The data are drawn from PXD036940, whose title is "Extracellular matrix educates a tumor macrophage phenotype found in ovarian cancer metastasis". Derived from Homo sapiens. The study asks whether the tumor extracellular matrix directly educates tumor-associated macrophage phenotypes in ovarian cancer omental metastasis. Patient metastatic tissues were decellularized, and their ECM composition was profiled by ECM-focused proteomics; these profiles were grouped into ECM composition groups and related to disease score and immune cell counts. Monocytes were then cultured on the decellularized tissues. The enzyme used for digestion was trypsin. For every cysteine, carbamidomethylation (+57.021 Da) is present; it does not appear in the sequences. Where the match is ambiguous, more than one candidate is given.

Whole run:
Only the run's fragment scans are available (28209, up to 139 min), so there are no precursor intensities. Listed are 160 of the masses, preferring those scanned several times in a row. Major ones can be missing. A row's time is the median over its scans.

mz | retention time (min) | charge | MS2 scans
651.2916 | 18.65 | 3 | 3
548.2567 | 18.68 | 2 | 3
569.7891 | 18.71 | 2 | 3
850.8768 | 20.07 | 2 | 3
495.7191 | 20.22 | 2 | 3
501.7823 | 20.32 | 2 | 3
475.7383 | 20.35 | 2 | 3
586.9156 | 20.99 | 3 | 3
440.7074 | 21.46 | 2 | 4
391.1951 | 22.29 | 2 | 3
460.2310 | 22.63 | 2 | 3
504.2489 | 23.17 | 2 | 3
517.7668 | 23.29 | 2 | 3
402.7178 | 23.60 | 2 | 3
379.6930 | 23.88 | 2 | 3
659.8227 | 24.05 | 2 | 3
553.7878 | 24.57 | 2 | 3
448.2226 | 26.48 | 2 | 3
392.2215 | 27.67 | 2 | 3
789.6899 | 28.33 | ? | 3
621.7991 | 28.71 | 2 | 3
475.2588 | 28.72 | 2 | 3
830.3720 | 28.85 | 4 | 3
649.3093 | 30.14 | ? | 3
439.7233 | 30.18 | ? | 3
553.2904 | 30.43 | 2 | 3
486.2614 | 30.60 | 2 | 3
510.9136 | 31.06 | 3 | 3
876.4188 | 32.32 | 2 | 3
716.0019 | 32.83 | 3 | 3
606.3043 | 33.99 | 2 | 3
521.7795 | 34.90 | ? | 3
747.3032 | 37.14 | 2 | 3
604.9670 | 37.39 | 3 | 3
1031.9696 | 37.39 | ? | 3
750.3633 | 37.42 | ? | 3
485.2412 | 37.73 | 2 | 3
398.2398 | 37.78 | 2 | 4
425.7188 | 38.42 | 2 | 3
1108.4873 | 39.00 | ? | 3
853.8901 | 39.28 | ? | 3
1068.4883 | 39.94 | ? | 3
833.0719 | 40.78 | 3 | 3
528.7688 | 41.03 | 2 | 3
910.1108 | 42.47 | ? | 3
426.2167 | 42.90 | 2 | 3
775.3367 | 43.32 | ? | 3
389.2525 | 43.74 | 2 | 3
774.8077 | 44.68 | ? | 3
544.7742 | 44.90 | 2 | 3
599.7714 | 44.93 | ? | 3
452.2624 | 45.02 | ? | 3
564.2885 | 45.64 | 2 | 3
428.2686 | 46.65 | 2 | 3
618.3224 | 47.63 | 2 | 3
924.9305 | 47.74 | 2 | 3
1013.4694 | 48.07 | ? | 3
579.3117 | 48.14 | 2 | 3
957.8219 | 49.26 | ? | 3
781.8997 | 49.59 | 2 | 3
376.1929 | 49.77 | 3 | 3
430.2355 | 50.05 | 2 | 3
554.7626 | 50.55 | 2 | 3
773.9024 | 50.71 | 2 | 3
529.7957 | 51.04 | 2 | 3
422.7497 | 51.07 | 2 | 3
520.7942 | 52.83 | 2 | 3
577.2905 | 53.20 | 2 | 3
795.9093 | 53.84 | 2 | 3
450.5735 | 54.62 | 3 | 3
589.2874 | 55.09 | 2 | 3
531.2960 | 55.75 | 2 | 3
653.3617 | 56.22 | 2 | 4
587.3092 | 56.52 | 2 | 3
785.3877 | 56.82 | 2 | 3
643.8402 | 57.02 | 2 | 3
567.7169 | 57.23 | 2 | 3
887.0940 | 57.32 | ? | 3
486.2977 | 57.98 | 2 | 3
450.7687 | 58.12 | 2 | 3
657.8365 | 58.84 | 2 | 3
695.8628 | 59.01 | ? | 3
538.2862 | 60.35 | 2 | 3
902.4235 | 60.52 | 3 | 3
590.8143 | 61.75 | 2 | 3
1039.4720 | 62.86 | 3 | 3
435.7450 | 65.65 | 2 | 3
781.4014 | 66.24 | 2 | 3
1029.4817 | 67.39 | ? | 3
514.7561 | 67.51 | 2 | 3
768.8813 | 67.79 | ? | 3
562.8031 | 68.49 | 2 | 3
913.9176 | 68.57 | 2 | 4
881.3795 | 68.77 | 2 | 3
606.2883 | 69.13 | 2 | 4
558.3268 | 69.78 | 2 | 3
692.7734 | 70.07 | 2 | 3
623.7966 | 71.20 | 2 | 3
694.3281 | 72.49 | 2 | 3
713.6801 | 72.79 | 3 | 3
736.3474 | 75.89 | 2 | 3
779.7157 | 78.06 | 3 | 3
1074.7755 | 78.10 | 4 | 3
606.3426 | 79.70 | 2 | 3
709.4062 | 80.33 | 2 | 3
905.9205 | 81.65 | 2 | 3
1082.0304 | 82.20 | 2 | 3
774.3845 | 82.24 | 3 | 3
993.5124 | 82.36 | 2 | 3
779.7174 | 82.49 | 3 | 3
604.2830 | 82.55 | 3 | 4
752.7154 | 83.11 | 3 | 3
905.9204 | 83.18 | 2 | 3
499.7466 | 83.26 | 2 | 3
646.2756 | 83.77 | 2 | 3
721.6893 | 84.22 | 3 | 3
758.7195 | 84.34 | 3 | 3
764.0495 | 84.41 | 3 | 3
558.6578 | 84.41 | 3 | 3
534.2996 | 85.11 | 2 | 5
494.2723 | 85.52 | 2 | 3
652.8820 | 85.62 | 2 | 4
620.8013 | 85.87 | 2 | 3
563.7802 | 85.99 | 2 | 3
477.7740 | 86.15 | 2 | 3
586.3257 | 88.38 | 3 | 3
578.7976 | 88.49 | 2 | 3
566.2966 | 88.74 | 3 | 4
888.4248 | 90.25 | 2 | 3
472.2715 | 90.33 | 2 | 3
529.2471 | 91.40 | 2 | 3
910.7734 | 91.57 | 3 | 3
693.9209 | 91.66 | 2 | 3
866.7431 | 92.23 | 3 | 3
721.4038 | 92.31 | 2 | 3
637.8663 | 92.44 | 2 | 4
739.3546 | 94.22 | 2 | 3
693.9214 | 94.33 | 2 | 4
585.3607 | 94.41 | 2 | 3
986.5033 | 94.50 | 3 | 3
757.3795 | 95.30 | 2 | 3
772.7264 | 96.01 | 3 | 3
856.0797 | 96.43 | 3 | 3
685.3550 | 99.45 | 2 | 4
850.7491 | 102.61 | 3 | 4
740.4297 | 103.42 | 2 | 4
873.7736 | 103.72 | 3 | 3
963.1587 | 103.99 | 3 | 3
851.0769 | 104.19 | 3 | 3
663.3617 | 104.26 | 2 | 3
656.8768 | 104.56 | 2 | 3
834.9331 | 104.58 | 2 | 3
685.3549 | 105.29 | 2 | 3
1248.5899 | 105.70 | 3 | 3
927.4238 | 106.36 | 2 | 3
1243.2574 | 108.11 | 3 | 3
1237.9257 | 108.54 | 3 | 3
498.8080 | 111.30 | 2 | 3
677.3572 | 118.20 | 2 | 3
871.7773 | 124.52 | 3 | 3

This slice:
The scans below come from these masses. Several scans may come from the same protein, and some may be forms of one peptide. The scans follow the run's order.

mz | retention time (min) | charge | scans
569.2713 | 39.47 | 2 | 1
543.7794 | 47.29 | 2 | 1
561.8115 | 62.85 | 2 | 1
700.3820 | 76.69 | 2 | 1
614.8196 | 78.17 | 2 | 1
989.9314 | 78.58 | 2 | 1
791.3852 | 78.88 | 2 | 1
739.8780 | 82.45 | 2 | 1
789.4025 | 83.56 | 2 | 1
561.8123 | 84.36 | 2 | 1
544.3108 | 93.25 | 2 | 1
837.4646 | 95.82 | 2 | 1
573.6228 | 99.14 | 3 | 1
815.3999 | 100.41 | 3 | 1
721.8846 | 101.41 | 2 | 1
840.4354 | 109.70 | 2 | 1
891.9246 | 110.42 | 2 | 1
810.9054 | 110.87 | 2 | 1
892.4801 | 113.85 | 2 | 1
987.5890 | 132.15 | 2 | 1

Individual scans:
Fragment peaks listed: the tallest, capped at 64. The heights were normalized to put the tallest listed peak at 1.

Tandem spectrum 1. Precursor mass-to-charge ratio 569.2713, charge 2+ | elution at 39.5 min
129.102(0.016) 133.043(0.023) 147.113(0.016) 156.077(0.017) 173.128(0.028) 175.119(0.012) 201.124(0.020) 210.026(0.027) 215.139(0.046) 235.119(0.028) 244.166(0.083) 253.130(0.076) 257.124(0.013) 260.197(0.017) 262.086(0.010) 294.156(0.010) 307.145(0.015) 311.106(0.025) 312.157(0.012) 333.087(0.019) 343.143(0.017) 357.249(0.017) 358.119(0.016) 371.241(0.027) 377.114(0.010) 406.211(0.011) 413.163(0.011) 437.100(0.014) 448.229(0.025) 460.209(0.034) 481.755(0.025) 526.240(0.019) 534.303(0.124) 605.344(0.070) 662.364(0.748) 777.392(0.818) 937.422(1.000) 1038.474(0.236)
Proposed sequence: VTCDGAYRPV
Estimated confidence: 99%
From: Agrin (AGRN, O00468)
Peaks accounted for: {"imm(C(cam))": 133.043, "a2": 173.128, "b2": 201.124, "y2": 215.139, "internal TC": 262.086, "internal CDG": 333.087, "b3-H2O": 343.143, "y3": 371.241, "internal TCD": 377.114, "internal GAYR": 448.229, "y8-H2O^2": 460.209, "y4": 534.303, "y5": 605.344, "y6": 662.364, "y7": 777.392, "y8": 937.422, "y9": 1038.474}

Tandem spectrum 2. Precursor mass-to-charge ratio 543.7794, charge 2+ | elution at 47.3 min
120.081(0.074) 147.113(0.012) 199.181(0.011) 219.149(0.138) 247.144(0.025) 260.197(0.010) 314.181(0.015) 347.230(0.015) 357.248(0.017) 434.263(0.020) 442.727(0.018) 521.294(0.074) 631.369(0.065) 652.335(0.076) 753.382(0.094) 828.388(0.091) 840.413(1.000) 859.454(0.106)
Proposed sequence: FVSTMSSSIK
Estimated confidence: 99%
From: Core histone macro-H2A.1 (MACROH2A1, O75367)
Peaks accounted for: {"imm(F)": 120.081, "y1": 147.113, "a2": 219.149, "b2": 247.144, "y2": 260.197, "y3": 347.230, "y4": 434.263, "y5": 521.294, "y6": 652.335, "y7": 753.382, "y8": 840.413}

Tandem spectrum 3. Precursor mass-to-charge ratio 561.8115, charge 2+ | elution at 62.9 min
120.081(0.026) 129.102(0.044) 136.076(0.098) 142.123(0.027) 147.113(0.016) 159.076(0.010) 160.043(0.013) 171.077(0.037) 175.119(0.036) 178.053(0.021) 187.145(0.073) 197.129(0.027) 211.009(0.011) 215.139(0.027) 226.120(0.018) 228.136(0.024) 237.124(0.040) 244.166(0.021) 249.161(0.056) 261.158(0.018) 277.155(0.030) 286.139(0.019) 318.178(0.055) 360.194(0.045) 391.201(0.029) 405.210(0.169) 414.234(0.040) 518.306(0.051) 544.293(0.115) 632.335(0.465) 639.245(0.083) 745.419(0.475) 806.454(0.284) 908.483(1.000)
Proposed sequence: LTYLNLSGNK
Estimated confidence: 99%
From: Acidic leucine-rich nuclear phosphoprotein 32 family member E (ANP32E, Q9BTT0)
Peaks accounted for: {"y1-H2O": 129.102, "imm(Y)": 136.076, "y1": 147.113, "a2": 187.145, "b2-H2O": 197.129, "b2": 215.139, "internal LN": 228.136, "internal YL-CO": 249.161, "y2": 261.158, "internal YL": 277.155, "y3": 318.178, "b3-H2O": 360.194, "internal YLN": 391.201, "y4": 405.210, "y6": 632.335, "y7": 745.419, "y8": 908.483}

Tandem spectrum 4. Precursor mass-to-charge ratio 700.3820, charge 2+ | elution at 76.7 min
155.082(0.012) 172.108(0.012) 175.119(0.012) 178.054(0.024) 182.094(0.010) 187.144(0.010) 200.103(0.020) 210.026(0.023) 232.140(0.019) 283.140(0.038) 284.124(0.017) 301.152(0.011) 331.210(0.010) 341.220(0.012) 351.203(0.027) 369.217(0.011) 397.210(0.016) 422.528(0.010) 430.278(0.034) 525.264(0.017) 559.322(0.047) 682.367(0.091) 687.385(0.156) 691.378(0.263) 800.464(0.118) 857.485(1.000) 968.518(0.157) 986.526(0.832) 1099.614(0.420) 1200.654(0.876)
Proposed sequence: QATLEGLQEVVGR
Estimated confidence: 99%
From: EMILIN-1 (EMILIN1, Q9Y6C2)
Peaks accounted for: {"a2": 172.108, "y1": 175.119, "b2-H2O": 182.094, "b2": 200.103, "y2": 232.140, "b3-H2O": 283.140, "b3-NH3": 284.124, "b3": 301.152, "y3": 331.210, "b4-NH3": 397.210, "y4": 430.278, "b5-H2O": 525.264, "y5": 559.322, "y6": 687.385, "precursor-H2O^2": 691.378, "y7": 800.464, "y8": 857.485, "y9-H2O": 968.518, "y9": 986.526, "y10": 1099.614, "y11": 1200.654}

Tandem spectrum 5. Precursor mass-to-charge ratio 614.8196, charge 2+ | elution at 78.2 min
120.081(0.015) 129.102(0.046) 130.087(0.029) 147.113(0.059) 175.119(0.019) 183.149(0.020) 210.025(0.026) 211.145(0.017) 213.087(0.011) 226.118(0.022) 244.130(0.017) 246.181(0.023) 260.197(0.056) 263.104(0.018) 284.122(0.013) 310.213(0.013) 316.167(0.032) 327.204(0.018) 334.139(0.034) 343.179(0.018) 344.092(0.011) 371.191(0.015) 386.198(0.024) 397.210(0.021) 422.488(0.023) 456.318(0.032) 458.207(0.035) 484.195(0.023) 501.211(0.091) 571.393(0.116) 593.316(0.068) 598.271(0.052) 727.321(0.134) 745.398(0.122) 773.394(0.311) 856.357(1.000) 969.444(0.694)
Proposed sequence: [Carbamyl]-WRPDEEILK
Estimated confidence: 90%
From: RNA-binding protein RO60 (RO60, P10155)
Peaks accounted for: {"y1-H2O": 129.102, "y1-NH3": 130.087, "y1": 147.113, "internal PD": 213.087, "y2": 260.197, "b2": 386.198, "b4": 598.271, "b5": 727.321, "b6": 856.357, "b7": 969.444}

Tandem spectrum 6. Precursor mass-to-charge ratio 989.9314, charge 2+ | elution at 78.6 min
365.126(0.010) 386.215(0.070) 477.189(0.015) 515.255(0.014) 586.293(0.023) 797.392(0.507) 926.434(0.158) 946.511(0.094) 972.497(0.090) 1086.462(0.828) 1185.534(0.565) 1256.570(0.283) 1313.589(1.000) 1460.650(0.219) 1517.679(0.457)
Proposed sequence: GMLCGFGAVCEPNAEGPGR
Estimated confidence: 99%
From: Agrin (AGRN, O00468)
Peaks accounted for: {"internal CGF": 365.126, "y4": 386.215, "y5": 515.255, "y6": 586.293, "y8": 797.392, "y9": 926.434, "y10": 1086.462, "y11": 1185.534, "y12": 1256.570, "y13": 1313.589, "y14": 1460.650, "y15": 1517.679}

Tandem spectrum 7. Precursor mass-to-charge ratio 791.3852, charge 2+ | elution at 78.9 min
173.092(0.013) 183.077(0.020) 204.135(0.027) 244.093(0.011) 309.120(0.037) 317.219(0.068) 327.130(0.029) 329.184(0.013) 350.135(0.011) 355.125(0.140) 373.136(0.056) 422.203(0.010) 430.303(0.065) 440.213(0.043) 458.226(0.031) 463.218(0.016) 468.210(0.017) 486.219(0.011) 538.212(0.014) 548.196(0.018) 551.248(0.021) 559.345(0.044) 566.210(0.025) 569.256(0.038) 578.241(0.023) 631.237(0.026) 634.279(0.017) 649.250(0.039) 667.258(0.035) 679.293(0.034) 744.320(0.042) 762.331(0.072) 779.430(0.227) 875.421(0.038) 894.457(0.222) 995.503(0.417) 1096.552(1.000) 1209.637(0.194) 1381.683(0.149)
Proposed sequence: EAGN[Deamidated]ITTDGYEILGK
Estimated confidence: 95%
From: Collagen alpha-1(XII) chain (COL12A1, Q99715)
Peaks accounted for: {"a2": 173.092, "b2-H2O": 183.077, "y2": 204.135, "internal AGN[Deamidated]": 244.093, "y3": 317.219, "internal GYE": 350.135, "b4-H2O": 355.125, "b4": 373.136, "y4": 430.303, "a5": 458.226, "internal GYEI": 463.218, "b5-H2O": 468.210, "b5": 486.219, "y5": 559.345, "b6-H2O": 569.256, "y7": 779.430, "y8": 894.457, "y9": 995.503, "y10": 1096.552, "y11": 1209.637, "y13": 1381.683}

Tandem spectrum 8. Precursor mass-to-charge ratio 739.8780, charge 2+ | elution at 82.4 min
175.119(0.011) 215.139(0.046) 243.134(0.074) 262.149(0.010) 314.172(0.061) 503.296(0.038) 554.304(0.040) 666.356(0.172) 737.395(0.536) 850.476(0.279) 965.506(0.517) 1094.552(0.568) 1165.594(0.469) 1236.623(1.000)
Proposed sequence: LEAAEDIAYQLSR
Estimated confidence: 99%
From: Prohibitin 1 (PHB1, P35232)
Peaks accounted for: {"y1": 175.119, "a2": 215.139, "b2": 243.134, "y2": 262.149, "b3": 314.172, "y4": 503.296, "y5": 666.356, "y6": 737.395, "y7": 850.476, "y8": 965.506, "y9": 1094.552, "y10": 1165.594, "y11": 1236.623}

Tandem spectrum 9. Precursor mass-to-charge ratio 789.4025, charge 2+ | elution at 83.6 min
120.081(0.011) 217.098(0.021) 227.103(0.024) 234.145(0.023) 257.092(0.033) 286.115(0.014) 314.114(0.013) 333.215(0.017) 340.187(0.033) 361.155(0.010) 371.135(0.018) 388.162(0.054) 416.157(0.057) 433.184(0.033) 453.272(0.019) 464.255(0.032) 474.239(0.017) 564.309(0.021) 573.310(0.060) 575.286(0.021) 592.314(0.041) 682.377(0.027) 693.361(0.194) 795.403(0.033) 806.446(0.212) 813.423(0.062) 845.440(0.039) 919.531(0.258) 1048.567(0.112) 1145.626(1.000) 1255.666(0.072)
Proposed sequence: FGGGNPELLTQMVSK
Estimated confidence: 99%
From: Trifunctional enzyme subunit alpha, mitochondrial (HADHA, P40939)
Peaks accounted for: {"imm(F)": 120.081, "internal PE": 227.103, "y2": 234.145, "internal GGGN": 286.115, "y3": 333.215, "internal PEL": 340.187, "internal TQM": 361.155, "b5-NH3": 416.157, "b5": 433.184, "internal PELL": 453.272, "y4": 464.255, "internal LTQM": 474.239, "y10-H2O^2": 564.309, "y5-NH3": 575.286, "y5": 592.314, "internal PELLTQ": 682.377, "y6": 693.361, "y7": 806.446, "y8": 919.531, "y9": 1048.567, "y10": 1145.626}

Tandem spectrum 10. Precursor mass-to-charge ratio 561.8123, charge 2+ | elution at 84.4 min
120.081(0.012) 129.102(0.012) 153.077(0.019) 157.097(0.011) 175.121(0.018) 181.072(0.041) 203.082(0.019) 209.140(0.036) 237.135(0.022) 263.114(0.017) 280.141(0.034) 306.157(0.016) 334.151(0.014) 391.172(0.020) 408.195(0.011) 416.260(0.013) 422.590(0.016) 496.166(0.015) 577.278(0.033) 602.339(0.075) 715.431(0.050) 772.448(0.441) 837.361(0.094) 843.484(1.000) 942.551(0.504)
Proposed sequence: [Carbamyl]-HVAGLWAGLR
Estimated confidence: 90%
From: EMILIN-1 (EMILIN1, Q9Y6C2)
Peaks accounted for: {"a1": 153.077, "y1": 175.121, "b1": 181.072, "b2": 280.141, "b4": 408.195, "y4": 416.260, "y5": 602.339, "y6": 715.431, "y7": 772.448, "y8": 843.484, "y9": 942.551}

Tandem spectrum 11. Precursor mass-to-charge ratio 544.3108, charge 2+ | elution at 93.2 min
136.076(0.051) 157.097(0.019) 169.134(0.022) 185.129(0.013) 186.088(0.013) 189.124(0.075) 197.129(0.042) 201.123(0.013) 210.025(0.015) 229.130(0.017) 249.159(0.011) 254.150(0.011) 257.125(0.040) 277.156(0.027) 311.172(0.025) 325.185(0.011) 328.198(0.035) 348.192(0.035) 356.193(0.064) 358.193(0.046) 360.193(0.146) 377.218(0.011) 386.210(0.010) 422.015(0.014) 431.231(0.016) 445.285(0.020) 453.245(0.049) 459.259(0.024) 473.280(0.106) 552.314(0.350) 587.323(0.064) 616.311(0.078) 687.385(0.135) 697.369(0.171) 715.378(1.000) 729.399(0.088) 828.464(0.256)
Proposed sequence: VGAGAPVYLAAV
Estimated confidence: 99%
From: Histone H2AX (H2AX, P16104) (or a close relative)
Peaks accounted for: {"imm(Y)": 136.076, "b2": 157.097, "internal PV-CO": 169.134, "internal LA": 185.129, "internal GAG": 186.088, "y2": 189.124, "internal PV": 197.129, "internal YL-CO": 249.159, "internal GAGA": 257.125, "internal YL": 277.156, "internal GAPV": 325.185, "a5": 328.198, "internal YLA": 348.192, "b5": 356.193, "internal PVY": 360.193, "internal APVY": 431.231, "b6": 453.245, "internal PVYL": 473.280, "b7": 552.314, "a8": 687.385, "b8-H2O": 697.369, "b8": 715.378, "b9": 828.464}

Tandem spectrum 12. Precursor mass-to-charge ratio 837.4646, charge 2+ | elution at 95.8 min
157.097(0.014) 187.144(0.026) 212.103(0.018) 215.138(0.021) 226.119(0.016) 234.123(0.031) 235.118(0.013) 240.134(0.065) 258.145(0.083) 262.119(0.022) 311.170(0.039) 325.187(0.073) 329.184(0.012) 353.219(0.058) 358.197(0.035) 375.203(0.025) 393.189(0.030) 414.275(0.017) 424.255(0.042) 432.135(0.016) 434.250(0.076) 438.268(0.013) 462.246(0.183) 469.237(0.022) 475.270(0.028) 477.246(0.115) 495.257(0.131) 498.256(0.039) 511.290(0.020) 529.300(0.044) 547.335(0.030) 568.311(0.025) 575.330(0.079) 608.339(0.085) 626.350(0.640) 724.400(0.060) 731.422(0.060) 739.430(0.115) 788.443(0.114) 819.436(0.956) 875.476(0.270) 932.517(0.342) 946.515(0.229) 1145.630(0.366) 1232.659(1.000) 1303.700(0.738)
Proposed sequence: GVTIASGGVLPNIHPEL
Estimated confidence: 99%
From: Core histone macro-H2A.1 (MACROH2A1, O75367)
Peaks accounted for: {"b2": 157.097, "internal TI-CO": 187.144, "internal PN": 212.103, "internal TI": 215.138, "internal HP": 235.118, "b3-H2O": 240.134, "b3": 258.145, "internal LPN": 325.187, "internal IASG": 329.184, "b4-H2O": 353.219, "y3": 358.197, "b5-H2O": 424.255, "internal LPNI": 438.268, "internal PNIH": 462.246, "y4-H2O": 477.246, "y4": 495.257, "b6-H2O": 511.290, "b6": 529.300, "b7-H2O": 568.311, "y5": 608.339, "b9-H2O": 724.400, "y7": 819.436, "y8": 932.517, "y11": 1145.630, "y12": 1232.659, "y13": 1303.700}

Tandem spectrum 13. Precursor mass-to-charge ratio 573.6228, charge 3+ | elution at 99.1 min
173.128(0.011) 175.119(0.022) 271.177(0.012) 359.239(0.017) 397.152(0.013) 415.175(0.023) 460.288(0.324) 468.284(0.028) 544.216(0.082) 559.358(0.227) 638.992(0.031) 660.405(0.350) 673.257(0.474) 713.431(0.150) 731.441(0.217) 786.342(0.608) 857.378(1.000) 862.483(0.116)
Proposed sequence: [Carbamyl]-FSHEEIAMATVTALR
Estimated confidence: 85%
From: Fructose-bisphosphate aldolase A (ALDOA, P04075)
Peaks accounted for: {"y1": 175.119, "y2-NH3": 271.177, "y3": 359.239, "b3": 415.175, "y4": 460.288, "b4": 544.216, "y5": 559.358, "y6": 660.405, "b5": 673.257, "y7-H2O": 713.431, "y7": 731.441, "b6": 786.342, "b7": 857.378, "y8": 862.483}

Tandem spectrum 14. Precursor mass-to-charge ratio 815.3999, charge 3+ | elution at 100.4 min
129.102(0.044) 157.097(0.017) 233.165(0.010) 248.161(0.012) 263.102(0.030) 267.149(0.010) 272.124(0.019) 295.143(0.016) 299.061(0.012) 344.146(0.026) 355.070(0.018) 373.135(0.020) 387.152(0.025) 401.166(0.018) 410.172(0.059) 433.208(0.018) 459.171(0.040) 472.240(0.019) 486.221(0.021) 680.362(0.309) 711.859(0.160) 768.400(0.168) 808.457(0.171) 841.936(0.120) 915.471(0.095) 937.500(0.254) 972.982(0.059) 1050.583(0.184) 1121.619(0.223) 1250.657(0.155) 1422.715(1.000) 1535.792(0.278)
Proposed sequence: GVDDLDFFIGDEAIEKPTYATK
Estimated confidence: 99%
From: Actin-related protein 3 (ACTR3, P61158)
Peaks accounted for: {"a2": 129.102, "b2": 157.097, "y2": 248.161, "internal DF": 263.102, "internal FF-CO": 267.149, "b3": 272.124, "internal FF": 295.143, "internal DDL": 344.146, "internal GDEA": 373.135, "b4": 387.152, "internal DFF": 410.172, "internal FIGD": 433.208, "internal DDLD": 459.171, "y6": 680.362, "y13^2": 711.859, "y14^2": 768.400, "y7": 808.457, "y15^2": 841.936, "y16^2": 915.471, "y8": 937.500, "y17^2": 972.982, "y9": 1050.583, "y10": 1121.619, "y11": 1250.657, "y13": 1422.715, "y14": 1535.792}

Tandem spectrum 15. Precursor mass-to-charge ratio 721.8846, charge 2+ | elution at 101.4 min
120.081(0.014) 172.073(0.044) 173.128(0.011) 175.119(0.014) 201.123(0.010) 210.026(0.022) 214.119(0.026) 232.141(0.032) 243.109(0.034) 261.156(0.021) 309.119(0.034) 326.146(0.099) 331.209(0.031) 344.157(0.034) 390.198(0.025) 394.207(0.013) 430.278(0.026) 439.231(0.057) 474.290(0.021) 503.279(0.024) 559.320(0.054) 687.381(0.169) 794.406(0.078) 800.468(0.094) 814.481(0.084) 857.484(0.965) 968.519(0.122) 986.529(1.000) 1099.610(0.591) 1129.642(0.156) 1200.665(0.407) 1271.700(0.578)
Relative to scan 4, this peptide measures about 43.01 Da heavier. The peaks in common include that scan's y4, y5, y6, y7, y8, y9, y10 and y11. Shifted by that mass: that scan's b2 to 243.109, b3 to 344.157.
Proposed sequence: [Carbamyl]-QATLEGLQEVVGR
Estimated confidence: 85%
From: EMILIN-1 (EMILIN1, Q9Y6C2)
Peaks accounted for: {"b1": 172.073, "y1": 175.119, "y2": 232.141, "b2": 243.109, "b3-H2O": 326.146, "y3": 331.209, "b3": 344.157, "y4": 430.278, "b4-H2O": 439.231, "y5": 559.320, "y6": 687.381, "y7": 800.468, "y8": 857.484, "y9-H2O": 968.519, "y9": 986.529, "y10": 1099.610, "y11": 1200.665, "y12": 1271.700}

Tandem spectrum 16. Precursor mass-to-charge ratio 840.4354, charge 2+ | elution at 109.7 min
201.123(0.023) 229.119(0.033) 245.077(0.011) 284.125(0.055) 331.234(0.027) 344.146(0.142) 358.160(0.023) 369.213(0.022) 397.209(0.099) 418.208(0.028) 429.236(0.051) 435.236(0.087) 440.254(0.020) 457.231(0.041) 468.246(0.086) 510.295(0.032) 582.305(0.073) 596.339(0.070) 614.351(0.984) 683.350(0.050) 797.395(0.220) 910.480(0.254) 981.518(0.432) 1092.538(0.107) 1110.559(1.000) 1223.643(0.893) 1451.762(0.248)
Proposed sequence: VEDIIEAINTFPYR
Estimated confidence: 99%
From: Collagen alpha-1(XII) chain (COL12A1, Q99715)
Peaks accounted for: {"a2": 201.123, "b2": 229.119, "internal ED": 245.077, "b3": 344.146, "internal EDI": 358.160, "y3-NH3": 418.208, "a4": 429.236, "y3": 435.236, "b4": 457.231, "y4": 582.305, "y5": 683.350, "y6": 797.395, "y7": 910.480, "y8": 981.518, "y9": 1110.559, "y10": 1223.643, "y12": 1451.762}

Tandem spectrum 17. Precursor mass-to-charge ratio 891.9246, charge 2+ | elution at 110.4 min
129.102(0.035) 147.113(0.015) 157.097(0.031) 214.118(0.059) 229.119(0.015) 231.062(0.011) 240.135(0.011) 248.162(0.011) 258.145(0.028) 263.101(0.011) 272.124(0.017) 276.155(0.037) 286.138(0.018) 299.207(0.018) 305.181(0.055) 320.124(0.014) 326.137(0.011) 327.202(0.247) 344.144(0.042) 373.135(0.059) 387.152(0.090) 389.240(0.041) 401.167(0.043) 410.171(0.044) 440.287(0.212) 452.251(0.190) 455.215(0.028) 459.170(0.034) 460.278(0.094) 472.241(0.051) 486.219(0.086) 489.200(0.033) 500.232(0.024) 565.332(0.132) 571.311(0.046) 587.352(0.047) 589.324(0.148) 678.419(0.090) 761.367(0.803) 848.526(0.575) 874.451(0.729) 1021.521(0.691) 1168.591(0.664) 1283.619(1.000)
Against scan 14, this peptide measures about 661.34 Da lighter. The peaks in common include scan 14's b2, b3 and b4. Shifted by that mass: scan 14's y7 to 147.113 (y1 here), y8 to 276.155 (y2 here), y9 to 389.240 (y3 here), y10 to 460.278 (y4 here), y11 to 589.324 (y5 here).
Proposed sequence: GVDDLDFFIGDEAIEK
Estimated confidence: 99%
From: Actin-related protein 3 (ACTR3, P61158)
Peaks accounted for: {"a2": 129.102, "y1": 147.113, "b2": 157.097, "internal DL": 229.119, "internal DD": 231.062, "y2-H2O": 258.145, "internal DF": 263.101, "b3": 272.124, "y2": 276.155, "internal IGD": 286.138, "internal DDL": 344.144, "internal GDEA": 373.135, "b4": 387.152, "y3": 389.240, "internal DFF": 410.171, "internal DDLD": 459.170, "y4": 460.278, "a5": 472.241, "b5": 500.232, "y5-H2O": 571.311, "y5": 589.324, "y7": 761.367, "y8": 874.451, "y9": 1021.521, "y10": 1168.591, "y11": 1283.619}

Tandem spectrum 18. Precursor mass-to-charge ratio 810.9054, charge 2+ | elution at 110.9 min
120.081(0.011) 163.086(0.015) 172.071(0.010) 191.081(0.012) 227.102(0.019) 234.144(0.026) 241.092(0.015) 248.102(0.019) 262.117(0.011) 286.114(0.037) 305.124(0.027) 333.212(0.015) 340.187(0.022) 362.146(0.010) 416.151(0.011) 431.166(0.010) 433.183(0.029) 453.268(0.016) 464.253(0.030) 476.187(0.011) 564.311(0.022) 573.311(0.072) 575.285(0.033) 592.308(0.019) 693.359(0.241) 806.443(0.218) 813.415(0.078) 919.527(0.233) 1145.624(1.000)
Relative to scan 9, this peptide measures about 43.01 Da heavier. The peaks in common include that scan's y2, y3, y4, y5, y6, y7, y8 and y10. Shifted by that mass: scan 9's b5 to 476.187.
Proposed sequence: [Carbamyl]-FGGGNPELLTQMVSK
Estimated confidence: 85%
From: Trifunctional enzyme subunit alpha, mitochondrial (HADHA, P40939)
Peaks accounted for: {"imm(F)": 120.081, "a1": 163.086, "internal GN": 172.071, "b1": 191.081, "internal PE": 227.102, "y2": 234.144, "b2": 248.102, "internal GGGN": 286.114, "b3": 305.124, "y3": 333.212, "internal PEL": 340.187, "b4": 362.146, "internal PELL": 453.268, "y4": 464.253, "b5": 476.187, "y10-H2O^2": 564.311, "y10^2": 573.311, "y5-NH3": 575.285, "y5": 592.308, "y6": 693.359, "y7": 806.443, "y8": 919.527, "y10": 1145.624}

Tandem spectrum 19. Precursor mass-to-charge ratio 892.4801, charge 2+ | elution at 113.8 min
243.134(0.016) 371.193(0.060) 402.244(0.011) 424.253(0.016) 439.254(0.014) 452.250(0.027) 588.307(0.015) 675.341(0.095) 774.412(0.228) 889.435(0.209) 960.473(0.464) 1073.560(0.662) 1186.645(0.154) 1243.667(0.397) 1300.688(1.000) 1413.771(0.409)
Proposed sequence: LEQLGGLLAN[Deamidated]VSGELGGR
Estimated confidence: 99%
From: EMILIN-1 (EMILIN1, Q9Y6C2)
Peaks accounted for: {"b2": 243.134, "b3": 371.193, "y4": 402.244, "y6": 588.307, "y7": 675.341, "y8": 774.412, "y9": 889.435, "y10": 960.473, "y11": 1073.560, "y12": 1186.645, "y13": 1243.667, "y14": 1300.688, "y15": 1413.771}

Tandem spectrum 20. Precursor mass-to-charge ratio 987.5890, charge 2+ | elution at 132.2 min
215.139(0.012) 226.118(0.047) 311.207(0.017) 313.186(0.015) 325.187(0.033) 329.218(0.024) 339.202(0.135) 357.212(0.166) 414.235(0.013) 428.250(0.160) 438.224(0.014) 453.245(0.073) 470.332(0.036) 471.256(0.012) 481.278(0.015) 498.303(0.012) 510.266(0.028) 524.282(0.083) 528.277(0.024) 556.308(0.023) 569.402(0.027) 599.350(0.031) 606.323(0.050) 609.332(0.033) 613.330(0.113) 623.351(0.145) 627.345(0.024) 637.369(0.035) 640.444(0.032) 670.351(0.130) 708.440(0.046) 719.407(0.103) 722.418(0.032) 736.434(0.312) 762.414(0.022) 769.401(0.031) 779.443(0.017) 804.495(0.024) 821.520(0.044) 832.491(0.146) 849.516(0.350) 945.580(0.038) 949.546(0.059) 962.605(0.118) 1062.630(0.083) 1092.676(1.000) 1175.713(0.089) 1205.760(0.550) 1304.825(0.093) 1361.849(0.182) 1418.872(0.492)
Proposed sequence: [Carbamyl]-VTIAQGGVLPNIQAVLLPK
Estimated confidence: 90%
From: Histone H2AX (H2AX, P16104) (or a close relative)
Peaks accounted for: {"internal TI": 215.139, "b2-H2O": 226.118, "internal IAQ": 313.186, "internal LPN": 325.187, "a3": 329.218, "b3-H2O": 339.202, "b3": 357.212, "internal TIAQ": 414.235, "b4": 428.250, "internal PNIQ": 453.245, "y4": 470.332, "internal PNIQA": 524.282, "b5": 556.308, "y5": 569.402, "b6": 613.330, "internal PNIQAV": 623.351, "y6": 640.444, "b7": 670.351, "y10": 1092.676, "y11": 1205.760, "y12": 1304.825, "y13": 1361.849, "y14": 1418.872}

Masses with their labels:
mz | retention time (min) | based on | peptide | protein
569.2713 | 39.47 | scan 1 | VTCDGAYRPV | AGRN
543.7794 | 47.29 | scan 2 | FVSTMSSSIK | MACROH2A1
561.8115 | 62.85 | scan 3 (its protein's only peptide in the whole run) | LTYLNLSGNK | ANP32E (rests on one peptide)
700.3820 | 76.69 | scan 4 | QATLEGLQEVVGR | EMILIN1
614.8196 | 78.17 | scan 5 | [Carbamyl]-WRPDEEILK | RO60
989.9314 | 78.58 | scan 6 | GMLCGFGAVCEPNAEGPGR | AGRN
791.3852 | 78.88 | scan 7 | EAGN[Deamidated]ITTDGYEILGK | COL12A1
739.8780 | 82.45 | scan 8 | LEAAEDIAYQLSR | PHB1
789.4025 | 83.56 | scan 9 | FGGGNPELLTQMVSK | HADHA
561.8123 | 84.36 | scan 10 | [Carbamyl]-HVAGLWAGLR | EMILIN1
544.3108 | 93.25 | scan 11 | VGAGAPVYLAAV | H2AX (or a close relative)
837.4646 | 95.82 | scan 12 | GVTIASGGVLPNIHPEL | MACROH2A1
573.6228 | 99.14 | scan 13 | [Carbamyl]-FSHEEIAMATVTALR | ALDOA
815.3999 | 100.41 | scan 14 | GVDDLDFFIGDEAIEKPTYATK | ACTR3
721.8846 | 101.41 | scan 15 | [Carbamyl]-QATLEGLQEVVGR | EMILIN1
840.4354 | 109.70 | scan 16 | VEDIIEAINTFPYR | COL12A1
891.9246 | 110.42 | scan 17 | GVDDLDFFIGDEAIEK | ACTR3
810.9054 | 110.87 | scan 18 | [Carbamyl]-FGGGNPELLTQMVSK | HADHA
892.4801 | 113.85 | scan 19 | LEQLGGLLAN[Deamidated]VSGELGGR | EMILIN1
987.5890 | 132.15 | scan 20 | [Carbamyl]-VTIAQGGVLPNIQAVLLPK | H2AX (or a close relative)

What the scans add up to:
- Scans 1 and 6: 2 peptides of Agrin (AGRN, O00468). These scans cover residues 174-192 and 419-428 of its 2068 residues.
- Scans 2 and 12: 2 peptides of Core histone macro-H2A.1 (MACROH2A1, O75367). These scans cover residues 97-113 and 335-344 of its 369 residues.
- Scans 4, 10, 15 and 19: 3 peptides of EMILIN-1 (EMILIN1, Q9Y6C2). These scans cover residues 446-463, 529-541 and 754-763 of its 1016 residues.
- Scans 7 and 16: 2 peptides of Collagen alpha-1(XII) chain (COL12A1, Q99715). These scans cover residues 500-513 and 2676-2690 of its 3063 residues.
- Scans 11 and 20: 2 peptides of Histone H2AX (H2AX, P16104). These scans cover residues 44-55 and 101-119 of its 143 residues. Each could also come from a close relative.
- Scans 14 and 17: 2 peptides of Actin-related protein 3 (ACTR3, P61158). These scans cover residues 54-75 of its 418 residues.